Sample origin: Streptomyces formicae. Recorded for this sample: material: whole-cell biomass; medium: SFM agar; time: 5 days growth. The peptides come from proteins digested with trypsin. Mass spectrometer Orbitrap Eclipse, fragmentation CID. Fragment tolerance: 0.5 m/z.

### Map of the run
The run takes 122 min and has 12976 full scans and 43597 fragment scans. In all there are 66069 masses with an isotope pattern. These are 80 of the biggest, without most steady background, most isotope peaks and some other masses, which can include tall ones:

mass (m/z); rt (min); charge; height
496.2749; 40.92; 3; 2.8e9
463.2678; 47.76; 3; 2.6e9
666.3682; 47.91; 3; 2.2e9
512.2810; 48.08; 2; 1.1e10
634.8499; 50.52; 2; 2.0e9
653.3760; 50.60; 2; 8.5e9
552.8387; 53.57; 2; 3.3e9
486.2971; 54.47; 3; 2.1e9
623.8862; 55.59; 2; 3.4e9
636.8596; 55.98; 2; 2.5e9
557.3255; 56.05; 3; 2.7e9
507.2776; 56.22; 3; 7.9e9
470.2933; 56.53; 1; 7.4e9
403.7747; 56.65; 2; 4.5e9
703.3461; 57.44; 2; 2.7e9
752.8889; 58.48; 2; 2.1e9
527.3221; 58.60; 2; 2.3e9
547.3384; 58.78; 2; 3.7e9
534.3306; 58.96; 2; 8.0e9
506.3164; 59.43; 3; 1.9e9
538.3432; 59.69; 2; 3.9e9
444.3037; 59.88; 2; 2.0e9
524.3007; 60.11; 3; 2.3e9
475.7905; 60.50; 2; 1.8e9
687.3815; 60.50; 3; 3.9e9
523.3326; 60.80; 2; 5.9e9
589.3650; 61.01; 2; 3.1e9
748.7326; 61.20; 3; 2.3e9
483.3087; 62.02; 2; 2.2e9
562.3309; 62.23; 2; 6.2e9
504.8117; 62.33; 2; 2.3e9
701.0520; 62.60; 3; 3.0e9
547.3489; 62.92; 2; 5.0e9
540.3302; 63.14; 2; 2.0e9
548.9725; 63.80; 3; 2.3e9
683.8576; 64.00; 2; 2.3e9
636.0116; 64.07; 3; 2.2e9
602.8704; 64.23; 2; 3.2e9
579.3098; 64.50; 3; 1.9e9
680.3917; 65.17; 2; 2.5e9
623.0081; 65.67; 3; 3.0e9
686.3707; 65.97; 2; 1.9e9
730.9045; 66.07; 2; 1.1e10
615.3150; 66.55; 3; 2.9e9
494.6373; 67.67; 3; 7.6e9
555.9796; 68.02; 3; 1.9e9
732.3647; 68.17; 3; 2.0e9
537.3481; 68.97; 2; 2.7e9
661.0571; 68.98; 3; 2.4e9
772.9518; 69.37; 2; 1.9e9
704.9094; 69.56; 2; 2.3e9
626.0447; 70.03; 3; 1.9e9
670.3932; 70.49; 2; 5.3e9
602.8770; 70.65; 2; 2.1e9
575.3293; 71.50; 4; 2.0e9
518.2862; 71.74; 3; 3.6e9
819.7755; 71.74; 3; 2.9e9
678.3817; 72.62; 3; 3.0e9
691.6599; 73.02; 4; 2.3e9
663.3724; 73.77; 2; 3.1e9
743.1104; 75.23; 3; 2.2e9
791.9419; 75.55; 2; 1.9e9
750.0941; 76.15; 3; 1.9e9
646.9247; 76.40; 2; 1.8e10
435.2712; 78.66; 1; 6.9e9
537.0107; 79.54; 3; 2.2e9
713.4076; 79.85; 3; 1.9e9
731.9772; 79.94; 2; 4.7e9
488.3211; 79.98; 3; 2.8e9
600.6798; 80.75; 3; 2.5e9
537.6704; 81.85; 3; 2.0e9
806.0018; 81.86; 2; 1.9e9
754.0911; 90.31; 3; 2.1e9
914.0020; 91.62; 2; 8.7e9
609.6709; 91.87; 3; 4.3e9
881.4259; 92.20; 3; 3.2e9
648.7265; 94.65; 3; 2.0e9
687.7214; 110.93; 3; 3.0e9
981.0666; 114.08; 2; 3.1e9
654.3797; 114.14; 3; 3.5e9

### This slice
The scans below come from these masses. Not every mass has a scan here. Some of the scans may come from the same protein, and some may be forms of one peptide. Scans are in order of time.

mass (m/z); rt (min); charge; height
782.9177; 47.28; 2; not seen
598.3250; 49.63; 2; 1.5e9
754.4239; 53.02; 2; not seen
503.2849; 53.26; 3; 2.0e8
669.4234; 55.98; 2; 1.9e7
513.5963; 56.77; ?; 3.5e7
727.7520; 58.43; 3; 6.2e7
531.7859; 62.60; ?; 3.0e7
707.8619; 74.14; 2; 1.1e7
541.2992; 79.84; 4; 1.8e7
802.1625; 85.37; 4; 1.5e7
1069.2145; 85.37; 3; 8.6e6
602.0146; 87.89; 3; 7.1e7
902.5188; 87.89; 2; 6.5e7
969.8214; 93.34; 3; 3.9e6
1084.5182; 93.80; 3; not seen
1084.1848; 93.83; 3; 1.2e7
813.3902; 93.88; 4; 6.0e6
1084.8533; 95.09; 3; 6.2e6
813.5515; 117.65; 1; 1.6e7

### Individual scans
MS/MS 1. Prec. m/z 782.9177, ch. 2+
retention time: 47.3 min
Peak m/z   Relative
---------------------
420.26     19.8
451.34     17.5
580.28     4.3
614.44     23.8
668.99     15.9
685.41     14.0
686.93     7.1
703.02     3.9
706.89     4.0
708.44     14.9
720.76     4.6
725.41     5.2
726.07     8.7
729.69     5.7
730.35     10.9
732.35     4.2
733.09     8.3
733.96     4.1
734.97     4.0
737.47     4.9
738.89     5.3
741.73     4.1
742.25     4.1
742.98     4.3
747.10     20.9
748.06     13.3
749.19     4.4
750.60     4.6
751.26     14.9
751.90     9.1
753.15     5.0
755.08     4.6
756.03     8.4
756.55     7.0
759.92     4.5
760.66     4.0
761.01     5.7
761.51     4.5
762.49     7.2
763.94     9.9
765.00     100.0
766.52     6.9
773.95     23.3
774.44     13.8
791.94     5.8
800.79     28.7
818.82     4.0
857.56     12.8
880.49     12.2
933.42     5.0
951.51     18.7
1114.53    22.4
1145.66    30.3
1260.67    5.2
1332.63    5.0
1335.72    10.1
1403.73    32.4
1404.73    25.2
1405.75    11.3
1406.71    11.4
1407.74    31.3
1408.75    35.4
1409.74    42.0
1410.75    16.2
Fragment matches: 1145.66 = y7, 614.44 = y2, 773.95 = precursor-H2O²⁺, 1114.53 = b7, 420.26 = b1, 951.51 = b6, 451.34 = y1, 708.44 = b3, 685.41 = y3, 857.56 = y5, 880.49 = b5, 762.49 = b4-NH3, 933.42 = b6-H2O, 761.51 = b4-H2O, 580.28 = b2
Rank 1: [TMTpro]-DC[Carbamidomethyl]QATAYK[TMTpro]
P(correct): 99%
Alternative assignments: none close
Source protein: Secreted protein (KY5_7565, A0A291QM91)

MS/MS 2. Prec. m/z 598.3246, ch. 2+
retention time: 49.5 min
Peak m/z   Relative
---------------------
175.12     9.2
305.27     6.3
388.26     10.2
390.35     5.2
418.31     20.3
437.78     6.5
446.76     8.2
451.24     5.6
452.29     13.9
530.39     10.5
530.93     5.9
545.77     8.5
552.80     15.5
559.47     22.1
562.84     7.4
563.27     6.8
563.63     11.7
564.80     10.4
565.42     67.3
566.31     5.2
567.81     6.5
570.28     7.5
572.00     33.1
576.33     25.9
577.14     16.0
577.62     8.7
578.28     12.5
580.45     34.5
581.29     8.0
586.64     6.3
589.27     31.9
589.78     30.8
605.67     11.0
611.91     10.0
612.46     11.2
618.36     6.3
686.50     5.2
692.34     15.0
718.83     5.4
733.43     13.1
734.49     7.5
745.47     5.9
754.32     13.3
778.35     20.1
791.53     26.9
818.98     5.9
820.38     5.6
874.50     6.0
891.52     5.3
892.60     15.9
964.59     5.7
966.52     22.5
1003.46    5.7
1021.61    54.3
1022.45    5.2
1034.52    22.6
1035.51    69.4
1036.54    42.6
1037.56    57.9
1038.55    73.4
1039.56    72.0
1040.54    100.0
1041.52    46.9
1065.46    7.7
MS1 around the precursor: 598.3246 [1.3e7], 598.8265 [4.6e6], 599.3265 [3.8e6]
Fragment matches: 1021.61 = b6, 589.27 = precursor-H2O²⁺, 791.53 = b4, 418.31 = b1, 778.35 = y6, 892.60 = b5, 692.34 = b3, 388.26 = y3-NH3, 175.12 = y1, 618.36 = y5, 874.50 = b5-H2O, 1003.46 = b6-H2O, 1022.45 = b6 M+1, 390.35 = a1
Rank 1: [TMTpro]-LC[Carbamidomethyl]NVTER
P(correct): 99%
Alternative assignments: none close
Source protein: Secreted protein (KY5_7565, A0A291QM91)

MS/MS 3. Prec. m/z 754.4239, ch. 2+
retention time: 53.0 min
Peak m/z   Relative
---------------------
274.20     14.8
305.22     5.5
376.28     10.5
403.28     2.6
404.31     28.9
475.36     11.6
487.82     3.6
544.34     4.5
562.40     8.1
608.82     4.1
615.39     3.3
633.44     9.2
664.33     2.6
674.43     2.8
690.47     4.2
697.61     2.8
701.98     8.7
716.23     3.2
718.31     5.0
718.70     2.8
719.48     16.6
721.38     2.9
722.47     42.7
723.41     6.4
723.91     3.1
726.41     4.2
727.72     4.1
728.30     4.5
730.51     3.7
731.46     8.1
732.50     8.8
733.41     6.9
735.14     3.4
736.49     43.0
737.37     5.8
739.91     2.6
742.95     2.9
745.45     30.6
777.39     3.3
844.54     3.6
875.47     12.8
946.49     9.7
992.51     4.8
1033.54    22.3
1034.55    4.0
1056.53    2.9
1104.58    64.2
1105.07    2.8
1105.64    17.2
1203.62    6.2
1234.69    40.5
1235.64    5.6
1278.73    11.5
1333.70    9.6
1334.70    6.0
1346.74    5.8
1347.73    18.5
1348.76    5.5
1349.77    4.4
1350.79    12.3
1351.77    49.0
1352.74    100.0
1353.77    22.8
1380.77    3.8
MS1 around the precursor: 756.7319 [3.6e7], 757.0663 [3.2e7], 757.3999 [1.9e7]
Fragment matches: 1104.58 = y12, 1234.69 = b11, 745.45 = precursor-H2O²⁺, 404.31 = b1, 1033.54 = y11, 1105.64 = b10, 274.20 = y2, 875.47 = y9, 475.36 = b2, 376.28 = a1, 946.49 = y10, 1333.70 = b12, 633.44 = b4, 731.46 = y7, 562.40 = b3, 1334.70 = b12 M+1, 1235.64 = b11 M+1, 992.51 = b9, 544.34 = b3-H2O, 690.47 = b5, 1034.55 = y11 M+1, 615.39 = b4-H2O, 777.39 = b6, 674.43 = y6, 403.28 = y3
Rank 1: [TMTpro]-VASAGSGGTLEVR
P(correct): 99%
Alternative assignments: none close
Source protein: Cytochrome (KY5_6931, A0A291QJP6)

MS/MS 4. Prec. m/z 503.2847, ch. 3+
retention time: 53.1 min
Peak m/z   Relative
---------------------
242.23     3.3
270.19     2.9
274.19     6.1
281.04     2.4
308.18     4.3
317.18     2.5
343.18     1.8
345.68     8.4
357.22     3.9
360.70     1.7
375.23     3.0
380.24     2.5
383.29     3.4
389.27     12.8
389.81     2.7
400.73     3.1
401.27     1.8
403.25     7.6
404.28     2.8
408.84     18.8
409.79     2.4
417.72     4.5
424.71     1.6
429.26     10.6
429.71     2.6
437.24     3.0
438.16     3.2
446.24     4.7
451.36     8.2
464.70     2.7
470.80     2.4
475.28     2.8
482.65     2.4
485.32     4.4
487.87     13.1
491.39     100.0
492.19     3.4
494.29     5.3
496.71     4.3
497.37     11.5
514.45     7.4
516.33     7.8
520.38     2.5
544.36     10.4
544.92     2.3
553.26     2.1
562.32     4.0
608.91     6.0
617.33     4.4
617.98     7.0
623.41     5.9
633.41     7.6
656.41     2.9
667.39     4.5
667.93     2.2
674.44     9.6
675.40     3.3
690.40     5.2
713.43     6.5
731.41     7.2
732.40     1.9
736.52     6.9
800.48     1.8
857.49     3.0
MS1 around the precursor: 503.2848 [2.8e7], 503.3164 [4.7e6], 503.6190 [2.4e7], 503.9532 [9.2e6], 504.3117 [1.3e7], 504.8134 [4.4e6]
Same neutral mass as scan 3, in a different charge state and at about the same time. Recurring here: scan 3's b2, b3, b4, b5, y2, y3, y6 and y7.
Fragment matches: 408.84 = b7-H2O²⁺, 487.87 = b9-H2O²⁺, 389.27 = b6²⁺, 429.26 = y9-H2O²⁺, 544.36 = b3-H2O or b10-H2O²⁺, 674.44 = y6, 345.68 = b5²⁺, 516.33 = y4, 403.25 = y3, 633.41 = b4, 731.41 = y7, 274.19 = y2, 690.40 = b5, 617.33 = y5, 562.32 = b3, 675.40 = y6 M+1, 475.28 = b2, 732.40 = y7 M+1
Rank 1: [TMTpro]-VASAGSGGTLEVR
P(correct): 99%
Alternative assignments: none close
Source protein: Cytochrome (KY5_6931, A0A291QJP6)

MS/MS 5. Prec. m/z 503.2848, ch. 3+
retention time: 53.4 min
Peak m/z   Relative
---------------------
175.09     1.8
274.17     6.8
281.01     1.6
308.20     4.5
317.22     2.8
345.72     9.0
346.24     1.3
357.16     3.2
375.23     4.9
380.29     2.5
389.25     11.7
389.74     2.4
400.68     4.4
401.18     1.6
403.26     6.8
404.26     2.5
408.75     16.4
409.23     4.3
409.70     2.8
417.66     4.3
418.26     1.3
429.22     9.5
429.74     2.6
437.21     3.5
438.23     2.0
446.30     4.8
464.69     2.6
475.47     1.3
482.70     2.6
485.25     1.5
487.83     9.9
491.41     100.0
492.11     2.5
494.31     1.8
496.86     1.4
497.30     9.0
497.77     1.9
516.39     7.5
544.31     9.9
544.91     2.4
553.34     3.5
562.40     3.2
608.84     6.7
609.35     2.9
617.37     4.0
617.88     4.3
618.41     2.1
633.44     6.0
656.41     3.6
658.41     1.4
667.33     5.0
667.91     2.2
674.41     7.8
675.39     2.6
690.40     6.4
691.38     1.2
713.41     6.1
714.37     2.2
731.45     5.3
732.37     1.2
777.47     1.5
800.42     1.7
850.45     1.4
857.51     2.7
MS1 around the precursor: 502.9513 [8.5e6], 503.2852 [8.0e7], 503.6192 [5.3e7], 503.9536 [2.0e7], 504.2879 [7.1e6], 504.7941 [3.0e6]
The same precursor as scan 4 and at about the same time. The peaks in common include that scan's b5²⁺, b6²⁺, y2, y3, y4, y5, y6 and y7.
Fragment matches: 408.75 = b7-H2O²⁺, 389.25 = b6²⁺, 487.83 = b9-H2O²⁺, 429.22 = y9-H2O²⁺, 345.72 = b5²⁺, 674.41 = y6, 516.39 = y4, 274.17 = y2, 403.26 = y3, 690.40 = b5, 633.44 = b4, 731.45 = y7, 446.30 = b8²⁺, 617.88 = b11²⁺, 617.37 = y5, 656.41 = y6-H2O, 562.40 = b3, 857.51 = y9-H2O, 675.39 = y6 M+1, 777.47 = b6, 691.38 = b5 M+1, 732.37 = y7 M+1
Rank 1: [TMTpro]-VASAGSGGTLEVR
P(correct): 99%
Alternative assignments: none close
Source protein: Cytochrome (KY5_6931, A0A291QJP6)

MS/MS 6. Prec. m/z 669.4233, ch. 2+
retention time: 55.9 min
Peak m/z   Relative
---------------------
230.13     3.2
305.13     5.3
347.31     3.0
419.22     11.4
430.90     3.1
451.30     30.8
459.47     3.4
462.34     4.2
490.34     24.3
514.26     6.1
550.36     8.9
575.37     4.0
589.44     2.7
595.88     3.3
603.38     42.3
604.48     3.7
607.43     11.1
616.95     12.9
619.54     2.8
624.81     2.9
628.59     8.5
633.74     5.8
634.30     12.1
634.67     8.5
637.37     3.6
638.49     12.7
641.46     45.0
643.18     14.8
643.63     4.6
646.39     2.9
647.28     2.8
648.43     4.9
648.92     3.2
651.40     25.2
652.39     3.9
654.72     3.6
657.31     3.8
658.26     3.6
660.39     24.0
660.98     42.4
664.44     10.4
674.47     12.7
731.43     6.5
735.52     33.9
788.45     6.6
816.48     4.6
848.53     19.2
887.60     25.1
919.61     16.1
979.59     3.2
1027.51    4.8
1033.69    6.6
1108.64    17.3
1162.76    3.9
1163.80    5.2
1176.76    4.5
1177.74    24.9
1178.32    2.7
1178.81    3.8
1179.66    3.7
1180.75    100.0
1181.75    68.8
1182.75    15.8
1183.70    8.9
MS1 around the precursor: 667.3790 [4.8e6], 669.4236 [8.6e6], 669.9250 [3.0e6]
Fragment matches: 603.38 = b3, 735.52 = y5, 451.30 = y1, 887.60 = b7, 490.34 = b2, 660.39 = precursor-H2O²⁺, 848.53 = y6, 919.61 = y7, 674.47 = b4, 419.22 = b1, 607.43 = y3, 664.44 = y4, 550.36 = y2, 788.45 = b6, 731.43 = b5, 462.34 = a2, 575.37 = a3, 657.31 = b4-NH3, 604.48 = b3 M+1, 589.44 = y3-H2O
Rank 1: [TMTpro]-NALAGGVK[TMTpro]
P(correct): 99%
Alternative assignments: none close
Source protein: Two-component regulator (KY5_6200c, A0A291QI33)

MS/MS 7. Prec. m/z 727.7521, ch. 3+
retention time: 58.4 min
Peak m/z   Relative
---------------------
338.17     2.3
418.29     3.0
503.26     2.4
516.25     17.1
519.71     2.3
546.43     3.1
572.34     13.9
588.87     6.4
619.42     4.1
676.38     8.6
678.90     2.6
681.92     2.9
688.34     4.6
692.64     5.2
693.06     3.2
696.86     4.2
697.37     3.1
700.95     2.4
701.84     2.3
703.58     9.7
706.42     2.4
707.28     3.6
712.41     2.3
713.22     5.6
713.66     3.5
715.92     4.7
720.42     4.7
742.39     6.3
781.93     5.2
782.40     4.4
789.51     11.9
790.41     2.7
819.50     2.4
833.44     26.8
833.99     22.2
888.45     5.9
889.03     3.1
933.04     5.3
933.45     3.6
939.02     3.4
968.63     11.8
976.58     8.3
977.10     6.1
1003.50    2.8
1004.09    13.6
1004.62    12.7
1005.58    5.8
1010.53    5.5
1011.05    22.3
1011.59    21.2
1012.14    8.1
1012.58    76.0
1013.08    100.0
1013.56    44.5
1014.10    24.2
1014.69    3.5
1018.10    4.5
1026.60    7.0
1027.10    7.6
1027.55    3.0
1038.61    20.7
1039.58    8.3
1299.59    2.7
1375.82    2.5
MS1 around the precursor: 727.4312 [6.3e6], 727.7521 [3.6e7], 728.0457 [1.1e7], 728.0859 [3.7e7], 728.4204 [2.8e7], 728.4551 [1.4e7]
Fragment matches: 1038.61 = y12, 572.34 = b8²⁺, 1004.09 = b19²⁺, 789.51 = b5, 968.63 = b18²⁺, 676.38 = b4, 1039.58 = y12 M+1, 742.39 = y8, 933.04 = b17²⁺, 781.93 = y17²⁺, 720.42 = b12²⁺, 696.86 = y15²⁺, 619.42 = b3, 790.41 = b5 M+1, 503.26 = b2-NH3, 519.71 = y12²⁺
Rank 1: [TMTpro]-TNVGLPTRPGAAPIGSAAAR
P(correct): 90%
Alternative assignments: none close
Source protein: Two-component regulator (KY5_6200c, A0A291QI33)

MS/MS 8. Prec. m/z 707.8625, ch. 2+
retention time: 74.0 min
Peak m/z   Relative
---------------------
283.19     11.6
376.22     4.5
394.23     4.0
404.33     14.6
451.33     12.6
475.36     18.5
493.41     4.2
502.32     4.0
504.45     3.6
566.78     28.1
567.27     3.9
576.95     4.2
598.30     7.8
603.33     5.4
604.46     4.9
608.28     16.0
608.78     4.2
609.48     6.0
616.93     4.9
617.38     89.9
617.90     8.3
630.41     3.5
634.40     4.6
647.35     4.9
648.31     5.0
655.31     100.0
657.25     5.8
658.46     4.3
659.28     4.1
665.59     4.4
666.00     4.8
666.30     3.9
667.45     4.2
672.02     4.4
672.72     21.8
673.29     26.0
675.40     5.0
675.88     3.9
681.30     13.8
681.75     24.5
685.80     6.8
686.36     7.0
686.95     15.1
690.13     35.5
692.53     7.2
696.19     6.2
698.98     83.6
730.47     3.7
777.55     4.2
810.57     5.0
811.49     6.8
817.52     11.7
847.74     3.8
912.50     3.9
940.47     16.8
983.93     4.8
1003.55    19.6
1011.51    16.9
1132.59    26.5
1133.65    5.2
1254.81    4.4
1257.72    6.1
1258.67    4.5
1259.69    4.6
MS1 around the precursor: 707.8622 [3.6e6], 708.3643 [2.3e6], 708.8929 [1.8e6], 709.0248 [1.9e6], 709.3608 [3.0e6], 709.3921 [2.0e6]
Fragment matches: 655.31 = b4-H2O, 698.98 = precursor-H2O²⁺, 1132.59 = b8, 673.29 = b4, 1003.55 = b7, 475.36 = b2, 1011.51 = y9, 940.47 = y8, 404.33 = b1, 817.52 = b6, 283.19 = y2, 598.30 = y4, 1133.65 = b8 M+1, 394.23 = y3-H2O, 730.47 = b5
Rank 1: [TMTpro]-VAPTGSWETY
P(correct): 99%
Alternative assignments: none close
Source protein: Cytochrome (KY5_6931, A0A291QJP6)

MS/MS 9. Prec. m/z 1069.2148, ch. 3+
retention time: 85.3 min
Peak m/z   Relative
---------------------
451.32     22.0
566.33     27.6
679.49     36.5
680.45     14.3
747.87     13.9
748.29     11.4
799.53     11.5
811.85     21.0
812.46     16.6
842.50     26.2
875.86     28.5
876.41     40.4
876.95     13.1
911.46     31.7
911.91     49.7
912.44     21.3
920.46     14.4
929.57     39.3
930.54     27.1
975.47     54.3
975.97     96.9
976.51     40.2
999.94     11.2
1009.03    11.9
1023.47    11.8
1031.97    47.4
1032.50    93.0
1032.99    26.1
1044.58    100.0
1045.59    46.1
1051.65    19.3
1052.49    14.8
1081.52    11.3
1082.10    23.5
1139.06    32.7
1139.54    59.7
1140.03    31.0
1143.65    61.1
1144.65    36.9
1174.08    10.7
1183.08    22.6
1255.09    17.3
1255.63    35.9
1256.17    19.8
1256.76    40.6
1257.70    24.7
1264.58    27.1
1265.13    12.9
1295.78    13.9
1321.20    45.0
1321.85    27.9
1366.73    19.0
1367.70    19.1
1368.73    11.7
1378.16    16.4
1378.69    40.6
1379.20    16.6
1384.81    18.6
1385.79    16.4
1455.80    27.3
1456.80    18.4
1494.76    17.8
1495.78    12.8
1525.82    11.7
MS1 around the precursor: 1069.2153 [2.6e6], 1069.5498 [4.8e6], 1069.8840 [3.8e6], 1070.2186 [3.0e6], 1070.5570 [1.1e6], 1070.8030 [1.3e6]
Fragment matches: 1044.58 = y6, 975.97 = b14²⁺, 1032.50 = b15²⁺, 1143.65 = y7, 1139.54 = b17²⁺, 911.91 = b13²⁺, 1045.59 = y6 M+1, 1256.76 = y8, 876.41 = b12²⁺, 929.57 = y5, 1144.65 = y7 M+1, 679.49 = y3, 566.33 = y2, 1455.80 = y10, 930.54 = y5 M+1, 1264.58 = b19²⁺, 842.50 = y4, 1257.70 = y8 M+1, 451.32 = y1, 811.85 = b11²⁺, 1051.65 = b6, 1366.73 = b9, 1384.81 = y9, 1456.80 = y10 M+1, 1494.76 = b10, 1255.09 = b19-H2O²⁺, 1378.16 = b21²⁺ or y21²⁺, 1385.79 = y9 M+1, 1052.49 = b6 M+1, 920.46 = y13²⁺, 680.45 = y3 M+1, 1295.78 = b8, 747.87 = b10²⁺, 1495.78 = b10 M+1, 799.53 = b4, 1081.52 = b16²⁺
Rank 1: [TMTpro]-FLYAHDDEAQQQAQLVDSYIDK[TMTpro]
P(correct): 99%
Alternative assignments: none close
Source protein: Inositol transport system sugar-binding protein (KY5_6626, A0A291QJK5)

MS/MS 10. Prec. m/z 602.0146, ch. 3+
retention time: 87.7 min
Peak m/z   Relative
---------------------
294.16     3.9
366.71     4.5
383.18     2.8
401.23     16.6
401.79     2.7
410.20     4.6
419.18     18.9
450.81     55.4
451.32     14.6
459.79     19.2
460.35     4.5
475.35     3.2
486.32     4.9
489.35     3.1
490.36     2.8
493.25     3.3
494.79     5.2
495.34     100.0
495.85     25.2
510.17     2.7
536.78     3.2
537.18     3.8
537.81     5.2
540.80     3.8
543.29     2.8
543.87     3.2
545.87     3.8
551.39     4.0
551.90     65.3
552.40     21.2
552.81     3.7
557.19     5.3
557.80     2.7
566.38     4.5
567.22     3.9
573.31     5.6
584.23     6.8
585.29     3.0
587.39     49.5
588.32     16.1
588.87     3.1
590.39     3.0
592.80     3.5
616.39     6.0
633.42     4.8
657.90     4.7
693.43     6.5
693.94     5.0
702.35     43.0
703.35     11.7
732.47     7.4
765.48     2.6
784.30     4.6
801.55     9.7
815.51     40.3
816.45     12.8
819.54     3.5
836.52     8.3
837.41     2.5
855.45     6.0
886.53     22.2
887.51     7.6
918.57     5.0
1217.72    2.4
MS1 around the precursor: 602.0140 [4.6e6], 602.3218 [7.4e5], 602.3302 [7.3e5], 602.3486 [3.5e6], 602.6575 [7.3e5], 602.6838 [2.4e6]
Fragment matches: 495.34 = b8²⁺, 551.90 = b9²⁺, 450.81 = b7-H2O²⁺, 587.39 = y5, 702.35 = y6, 815.51 = y7 or b14²⁺, 886.53 = y8, 459.79 = b7²⁺, 419.18 = y3, 401.23 = y3-H2O, 588.32 = y5 M+1, 703.35 = y6 M+1, 801.55 = b6-H2O, 887.51 = y8 M+1, 732.47 = b5, 693.43 = b12²⁺, 918.57 = b7, 633.42 = b4, 657.90 = b11²⁺, 294.16 = y5²⁺, 819.54 = b6, 493.25 = y9²⁺, 536.78 = y10²⁺, 475.35 = b2, 1217.72 = b10
Rank 1: [TMTpro]-GLSAVSVAIDPAPFR
P(correct): 99%
Alternative assignments: none close
Source protein: AB hydrolase-1 domain-containing protein (KY5_7690c, A0A291QMC4)

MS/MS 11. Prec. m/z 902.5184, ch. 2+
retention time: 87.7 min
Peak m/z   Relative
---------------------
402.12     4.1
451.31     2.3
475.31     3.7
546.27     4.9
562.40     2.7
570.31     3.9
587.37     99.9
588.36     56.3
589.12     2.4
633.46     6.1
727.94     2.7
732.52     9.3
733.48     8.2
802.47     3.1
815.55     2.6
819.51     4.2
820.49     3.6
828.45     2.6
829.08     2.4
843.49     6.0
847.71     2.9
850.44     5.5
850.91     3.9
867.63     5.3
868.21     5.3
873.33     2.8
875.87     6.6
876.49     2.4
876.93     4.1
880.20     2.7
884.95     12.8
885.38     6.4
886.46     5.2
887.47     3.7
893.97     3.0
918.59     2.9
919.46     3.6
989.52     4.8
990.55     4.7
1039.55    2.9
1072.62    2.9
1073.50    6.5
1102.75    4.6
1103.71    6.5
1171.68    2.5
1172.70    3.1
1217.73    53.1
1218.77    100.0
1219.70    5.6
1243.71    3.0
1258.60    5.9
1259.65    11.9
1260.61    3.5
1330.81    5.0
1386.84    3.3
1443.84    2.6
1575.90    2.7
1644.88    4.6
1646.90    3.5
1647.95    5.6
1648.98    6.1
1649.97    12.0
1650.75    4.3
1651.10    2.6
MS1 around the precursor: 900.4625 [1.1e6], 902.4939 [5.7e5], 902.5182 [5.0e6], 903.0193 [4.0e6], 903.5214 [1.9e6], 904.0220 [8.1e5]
Same neutral mass as scan 10, in a different charge state and at about the same time. The peaks in common include scan 10's b2, b4, b5, b6, b7, b10 and y5.
Fragment matches: 587.37 = y5, 1217.73 = b10, 732.52 = b5, 633.46 = b4, 989.52 = b8, 1102.75 = b9, 819.51 = b6, 570.31 = y5-NH3, 475.31 = b2, 1072.62 = y10, 918.59 = b7, 562.40 = b3, 815.55 = y7, 1171.68 = y11
Rank 1: [TMTpro]-GLSAVSVAIDPAPFR
P(correct): 99%
Alternative assignments: none close
Source protein: AB hydrolase-1 domain-containing protein (KY5_7690c, A0A291QMC4)

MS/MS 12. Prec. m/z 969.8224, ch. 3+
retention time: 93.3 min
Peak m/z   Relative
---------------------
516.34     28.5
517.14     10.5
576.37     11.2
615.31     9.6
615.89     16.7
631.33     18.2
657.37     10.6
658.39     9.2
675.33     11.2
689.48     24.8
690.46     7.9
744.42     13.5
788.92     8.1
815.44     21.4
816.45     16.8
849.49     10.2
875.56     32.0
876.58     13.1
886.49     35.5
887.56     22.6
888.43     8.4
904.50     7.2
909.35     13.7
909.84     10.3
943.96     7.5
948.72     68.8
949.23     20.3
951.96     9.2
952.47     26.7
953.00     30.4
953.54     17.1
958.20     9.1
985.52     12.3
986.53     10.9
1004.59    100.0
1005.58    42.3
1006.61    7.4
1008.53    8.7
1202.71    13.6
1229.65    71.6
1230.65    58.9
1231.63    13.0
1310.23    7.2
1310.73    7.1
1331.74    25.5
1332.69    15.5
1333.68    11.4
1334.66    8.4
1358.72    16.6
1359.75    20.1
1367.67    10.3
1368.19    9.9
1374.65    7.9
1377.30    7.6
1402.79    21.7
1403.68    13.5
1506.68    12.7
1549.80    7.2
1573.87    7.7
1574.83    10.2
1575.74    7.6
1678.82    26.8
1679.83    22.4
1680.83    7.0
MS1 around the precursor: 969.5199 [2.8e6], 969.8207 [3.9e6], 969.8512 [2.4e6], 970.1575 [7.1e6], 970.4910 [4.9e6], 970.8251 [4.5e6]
Fragment matches: 1004.59 = b7, 1229.65 = y11, 1230.65 = y11 M+1, 1005.58 = b7 M+1, 886.49 = y8, 875.56 = b6, 516.34 = y4, 1678.82 = b13, 952.47 = y17²⁺, 1331.74 = b10, 689.48 = b4, 887.56 = y8 M+1, 1679.83 = b13 M+1, 1402.79 = b11, 815.44 = y7, 631.33 = y5, 1358.72 = y12, 1332.69 = b10 M+1, 1202.71 = b9, 1403.68 = b11 M+1, 744.42 = y6, 876.58 = b6 M+1, 985.52 = y9, 576.37 = b3, 1367.67 = b23²⁺, 788.92 = y14²⁺, 690.46 = b4 M+1, 1549.80 = b12
Rank 1: [TMTpro]-LSAIGEEPTEAM[Oxidation]EPFVAALDGFHR
P(correct): 99%
Alternative assignments: none close
Source protein: Ferritin-like domain-containing protein (KY5_5275, A0A291QFQ9)

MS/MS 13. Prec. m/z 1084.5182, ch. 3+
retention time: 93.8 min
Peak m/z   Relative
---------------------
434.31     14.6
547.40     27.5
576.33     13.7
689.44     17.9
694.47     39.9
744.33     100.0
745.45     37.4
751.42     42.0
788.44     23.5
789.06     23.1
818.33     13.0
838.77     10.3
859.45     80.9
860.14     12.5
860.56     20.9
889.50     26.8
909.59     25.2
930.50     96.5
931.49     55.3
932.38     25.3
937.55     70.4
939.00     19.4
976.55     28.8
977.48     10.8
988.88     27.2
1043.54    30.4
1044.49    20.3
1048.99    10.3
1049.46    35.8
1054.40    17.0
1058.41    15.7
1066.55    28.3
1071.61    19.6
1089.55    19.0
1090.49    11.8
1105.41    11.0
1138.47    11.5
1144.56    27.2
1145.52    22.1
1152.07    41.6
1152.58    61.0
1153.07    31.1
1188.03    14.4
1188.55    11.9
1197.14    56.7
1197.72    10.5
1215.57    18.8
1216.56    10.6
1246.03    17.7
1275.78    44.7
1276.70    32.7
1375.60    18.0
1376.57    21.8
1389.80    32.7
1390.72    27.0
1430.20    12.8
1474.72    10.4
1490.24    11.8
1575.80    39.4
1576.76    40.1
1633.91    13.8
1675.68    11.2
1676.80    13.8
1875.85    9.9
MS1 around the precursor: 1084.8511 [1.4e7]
Fragment matches: 744.33 = y7, 930.50 = y9, 859.45 = y8, 1275.78 = b9, 1152.07 = b19-H2O²⁺, 1576.76 = b11 M+1, 1575.80 = b11, 745.45 = y7 M+1, 1276.70 = b9 M+1, 1389.80 = b10, 1043.54 = y10, 976.55 = b7, 988.88 = y19²⁺, 1144.56 = y11, 1390.72 = b10 M+1, 889.50 = b6, 788.44 = b11²⁺, 1145.52 = y11 M+1, 1044.49 = y10 M+1, 1071.61 = b8-H2O, 1089.55 = b8, 1215.57 = y12, 1375.60 = y13, 689.44 = b4, 1054.40 = b17²⁺, 1676.80 = y17 M+1, 576.33 = b3, 1090.49 = b8 M+1, 1138.47 = y21²⁺, 1675.68 = y17, 977.48 = b7 M+1, 1216.56 = y12 M+1, 838.77 = y17²⁺, 1875.85 = b15
Rank 1: [TMTpro]-DGVIEASLWNWGN[Deamidated]GAC[Carbamidomethyl]ATIADPNSAAER as its M+1 isotope
P(correct): 85%
Alternative assignments: something unlisted (prob. 15%)
Source protein: Secreted protein (KY5_7565, A0A291QM91)

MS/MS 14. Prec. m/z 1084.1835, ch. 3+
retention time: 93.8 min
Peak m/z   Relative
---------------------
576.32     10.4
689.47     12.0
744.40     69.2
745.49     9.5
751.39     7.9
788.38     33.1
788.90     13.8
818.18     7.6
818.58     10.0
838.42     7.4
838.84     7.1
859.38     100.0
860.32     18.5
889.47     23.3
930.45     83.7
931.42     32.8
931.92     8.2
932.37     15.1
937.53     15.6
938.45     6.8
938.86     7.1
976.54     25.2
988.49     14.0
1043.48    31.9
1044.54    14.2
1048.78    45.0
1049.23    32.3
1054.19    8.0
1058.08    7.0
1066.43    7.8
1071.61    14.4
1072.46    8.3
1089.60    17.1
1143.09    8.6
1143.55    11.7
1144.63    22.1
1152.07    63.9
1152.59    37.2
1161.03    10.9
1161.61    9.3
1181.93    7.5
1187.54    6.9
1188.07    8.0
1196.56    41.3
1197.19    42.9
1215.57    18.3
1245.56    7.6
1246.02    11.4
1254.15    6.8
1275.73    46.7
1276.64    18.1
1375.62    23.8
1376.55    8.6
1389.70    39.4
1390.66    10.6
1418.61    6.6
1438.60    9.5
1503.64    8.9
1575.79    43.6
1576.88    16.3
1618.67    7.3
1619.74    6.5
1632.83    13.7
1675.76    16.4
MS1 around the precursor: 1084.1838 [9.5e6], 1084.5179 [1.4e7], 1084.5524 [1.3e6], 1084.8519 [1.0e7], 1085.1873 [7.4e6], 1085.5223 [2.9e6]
Fragment matches: 859.38 = y8, 930.45 = y9, 744.40 = y7, 1152.07 = b19-H2O²⁺, 1275.73 = b9, 1575.79 = b11, 1196.56 = b20²⁺, 1389.70 = b10, 788.38 = b11²⁺, 1043.48 = y10, 976.54 = b7, 1375.62 = y13, 889.47 = b6, 1144.63 = y11, 860.32 = y8 M+1, 1215.57 = y12, 1276.64 = b9 M+1, 1089.60 = b8, 1675.76 = y17, 1576.88 = b11 M+1, 1071.61 = b8-H2O, 1044.54 = y10 M+1, 988.49 = y19²⁺, 1632.83 = b12, 689.47 = b4, 1161.03 = b19²⁺, 1390.66 = b10 M+1, 576.32 = b3, 818.58 = b5, 1438.60 = b25²⁺, 745.49 = y7 M+1, 1503.64 = y15, 1376.55 = y13 M+1, 1072.46 = b8-H2O M+1, 1054.19 = b17²⁺, 1181.93 = y22²⁺, 838.42 = y17²⁺, 1618.67 = y16, 1187.54 = b20-H2O²⁺, 1254.15 = b21²⁺, 1619.74 = y16 M+1
Rank 1: [TMTpro]-DGVIEASLWNWGN[Deamidated]GAC[Carbamidomethyl]ATIADPNSAAER
P(correct): 95%
Alternative assignments: none close
Source protein: Secreted protein (KY5_7565, A0A291QM91)

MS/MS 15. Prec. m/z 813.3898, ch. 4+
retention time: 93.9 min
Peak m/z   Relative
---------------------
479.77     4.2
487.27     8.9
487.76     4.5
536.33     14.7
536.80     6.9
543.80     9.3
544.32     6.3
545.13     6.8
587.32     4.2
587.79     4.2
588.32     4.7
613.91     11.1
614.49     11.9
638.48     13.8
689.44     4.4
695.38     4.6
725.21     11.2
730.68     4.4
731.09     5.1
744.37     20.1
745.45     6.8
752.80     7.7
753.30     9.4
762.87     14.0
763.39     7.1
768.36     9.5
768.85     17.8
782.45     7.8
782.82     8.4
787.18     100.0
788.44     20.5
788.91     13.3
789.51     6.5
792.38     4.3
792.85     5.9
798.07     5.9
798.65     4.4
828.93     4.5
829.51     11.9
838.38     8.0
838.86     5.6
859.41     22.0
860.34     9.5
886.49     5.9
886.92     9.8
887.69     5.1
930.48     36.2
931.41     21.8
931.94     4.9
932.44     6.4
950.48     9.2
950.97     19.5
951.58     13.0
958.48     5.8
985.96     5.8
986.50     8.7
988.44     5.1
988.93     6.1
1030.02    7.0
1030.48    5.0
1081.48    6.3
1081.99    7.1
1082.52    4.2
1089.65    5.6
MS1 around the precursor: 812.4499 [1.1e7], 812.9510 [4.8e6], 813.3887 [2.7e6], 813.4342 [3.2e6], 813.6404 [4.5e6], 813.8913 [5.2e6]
Same neutral mass as scan 14, in a different charge state and at about the same time. Shared peaks include scan 14's b4, b8, y7, y8, y9, y17²⁺ and y19²⁺.
Fragment matches: 930.48 = y9, 859.41 = y8, 744.37 = y7, 829.51 = y17-H2O²⁺, 860.34 = y8 M+1, 838.38 = y17²⁺, 745.45 = y7 M+1, 1081.48 = y20²⁺, 1089.65 = b8, 988.44 = y19²⁺, 689.44 = b4
Rank 1: [TMTpro]-DGVIEASLWNWGN[Deamidated]GAC[Carbamidomethyl]ATIADPNSAAER
P(correct): 85%
Alternative assignments: something unlisted (prob. 15%)
Source protein: Secreted protein (KY5_7565, A0A291QM91)

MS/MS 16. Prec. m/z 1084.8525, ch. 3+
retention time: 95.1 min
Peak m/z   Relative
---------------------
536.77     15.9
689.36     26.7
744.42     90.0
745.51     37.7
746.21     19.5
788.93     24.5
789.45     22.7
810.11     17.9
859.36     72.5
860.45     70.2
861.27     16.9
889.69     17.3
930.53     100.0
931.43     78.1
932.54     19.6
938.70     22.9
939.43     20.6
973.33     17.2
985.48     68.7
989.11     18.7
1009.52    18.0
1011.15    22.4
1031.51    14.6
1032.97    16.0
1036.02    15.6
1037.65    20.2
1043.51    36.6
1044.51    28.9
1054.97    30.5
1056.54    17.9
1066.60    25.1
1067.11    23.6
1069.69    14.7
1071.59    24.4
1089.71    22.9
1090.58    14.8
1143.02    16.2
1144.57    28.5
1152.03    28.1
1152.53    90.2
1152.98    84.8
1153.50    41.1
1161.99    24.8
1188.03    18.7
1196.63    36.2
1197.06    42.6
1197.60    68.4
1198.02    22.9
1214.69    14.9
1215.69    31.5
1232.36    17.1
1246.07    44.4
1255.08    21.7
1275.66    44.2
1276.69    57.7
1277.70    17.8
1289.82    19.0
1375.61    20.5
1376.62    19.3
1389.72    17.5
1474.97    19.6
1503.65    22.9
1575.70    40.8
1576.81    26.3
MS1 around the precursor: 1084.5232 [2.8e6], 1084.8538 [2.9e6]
Fragment matches: 930.53 = y9, 744.42 = y7, 859.36 = y8, 1275.66 = b9, 1197.06 = b20²⁺, 1575.70 = b11, 745.51 = y7 M+1, 1043.51 = y10, 1215.69 = y12, 1044.51 = y10 M+1, 1144.57 = y11, 1152.03 = b19-H2O²⁺, 689.36 = b4, 1576.81 = b11 M+1, 1071.59 = b8-H2O, 1503.65 = y15, 1089.71 = b8, 938.70 = b15²⁺, 1375.61 = y13, 1376.62 = y13 M+1, 1009.52 = b16-H2O²⁺, 810.11 = y16²⁺, 1389.72 = b10, 1090.58 = b8 M+1
Rank 1: [TMTpro]-DGVIEASLWNWGN[Deamidated]GAC[Carbamidomethyl]ATIADPNSAAER as its M+2 isotope
P(correct): 85%
Alternative assignments: something unlisted (prob. 15%)
Source protein: Secreted protein (KY5_7565, A0A291QM91)

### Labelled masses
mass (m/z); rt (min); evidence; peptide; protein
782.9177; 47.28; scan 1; [TMTpro]-DC[Carbamidomethyl]QATAYK[TMTpro]; Secreted protein (A0A291QM91)
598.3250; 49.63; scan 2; [TMTpro]-LC[Carbamidomethyl]NVTER; Secreted protein (A0A291QM91)
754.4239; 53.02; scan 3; [TMTpro]-VASAGSGGTLEVR; Cytochrome (A0A291QJP6)
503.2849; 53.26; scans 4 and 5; [TMTpro]-VASAGSGGTLEVR; Cytochrome (A0A291QJP6)
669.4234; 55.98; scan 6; [TMTpro]-NALAGGVK[TMTpro]; Two-component regulator (A0A291QI33)
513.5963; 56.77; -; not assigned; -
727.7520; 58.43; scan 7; [TMTpro]-TNVGLPTRPGAAPIGSAAAR; Two-component regulator (A0A291QI33)
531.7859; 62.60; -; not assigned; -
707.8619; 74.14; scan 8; [TMTpro]-VAPTGSWETY; Cytochrome (A0A291QJP6)
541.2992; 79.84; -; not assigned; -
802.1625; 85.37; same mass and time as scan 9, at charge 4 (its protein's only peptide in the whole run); [TMTpro]-FLYAHDDEAQQQAQLVDSYIDK[TMTpro]; Inositol transport system sugar-binding protein (A0A291QJK5) (rests on one peptide)
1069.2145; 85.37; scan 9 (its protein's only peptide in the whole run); [TMTpro]-FLYAHDDEAQQQAQLVDSYIDK[TMTpro]; Inositol transport system sugar-binding protein (A0A291QJK5) (rests on one peptide)
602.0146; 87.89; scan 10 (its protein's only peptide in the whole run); [TMTpro]-GLSAVSVAIDPAPFR; AB hydrolase-1 domain-containing protein (A0A291QMC4) (rests on one peptide)
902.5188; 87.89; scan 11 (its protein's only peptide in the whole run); [TMTpro]-GLSAVSVAIDPAPFR; AB hydrolase-1 domain-containing protein (A0A291QMC4) (rests on one peptide)
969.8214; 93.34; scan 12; [TMTpro]-LSAIGEEPTEAM[Oxidation]EPFVAALDGFHR; Ferritin-like domain-containing protein (A0A291QFQ9)
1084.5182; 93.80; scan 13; [TMTpro]-DGVIEASLWNWGN[Deamidated]GAC[Carbamidomethyl]ATIADPNSAAER as its M+1 isotope; Secreted protein (A0A291QM91)
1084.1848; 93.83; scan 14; [TMTpro]-DGVIEASLWNWGN[Deamidated]GAC[Carbamidomethyl]ATIADPNSAAER; Secreted protein (A0A291QM91)
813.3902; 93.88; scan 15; [TMTpro]-DGVIEASLWNWGN[Deamidated]GAC[Carbamidomethyl]ATIADPNSAAER; Secreted protein (A0A291QM91)
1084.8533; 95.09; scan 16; [TMTpro]-DGVIEASLWNWGN[Deamidated]GAC[Carbamidomethyl]ATIADPNSAAER as its M+2 isotope; Secreted protein (A0A291QM91)
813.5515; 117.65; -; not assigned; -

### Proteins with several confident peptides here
- Scans 1, 2, 13, 14, 15 and 16: 3 peptides of Secreted protein (KY5_7565, A0A291QM91). These scans cover residues 278-285 and 322-356 of its 425 residues.
- Scans 3, 4, 5 and 8: 2 peptides of Cytochrome (KY5_6931, A0A291QJP6). These scans cover residues 746-758 and 772-781 of its 821 residues.
- Scans 6 and 7: 2 peptides of Two-component regulator (KY5_6200c, A0A291QI33). These scans cover residues 106-113 and 122-141 of its 220 residues.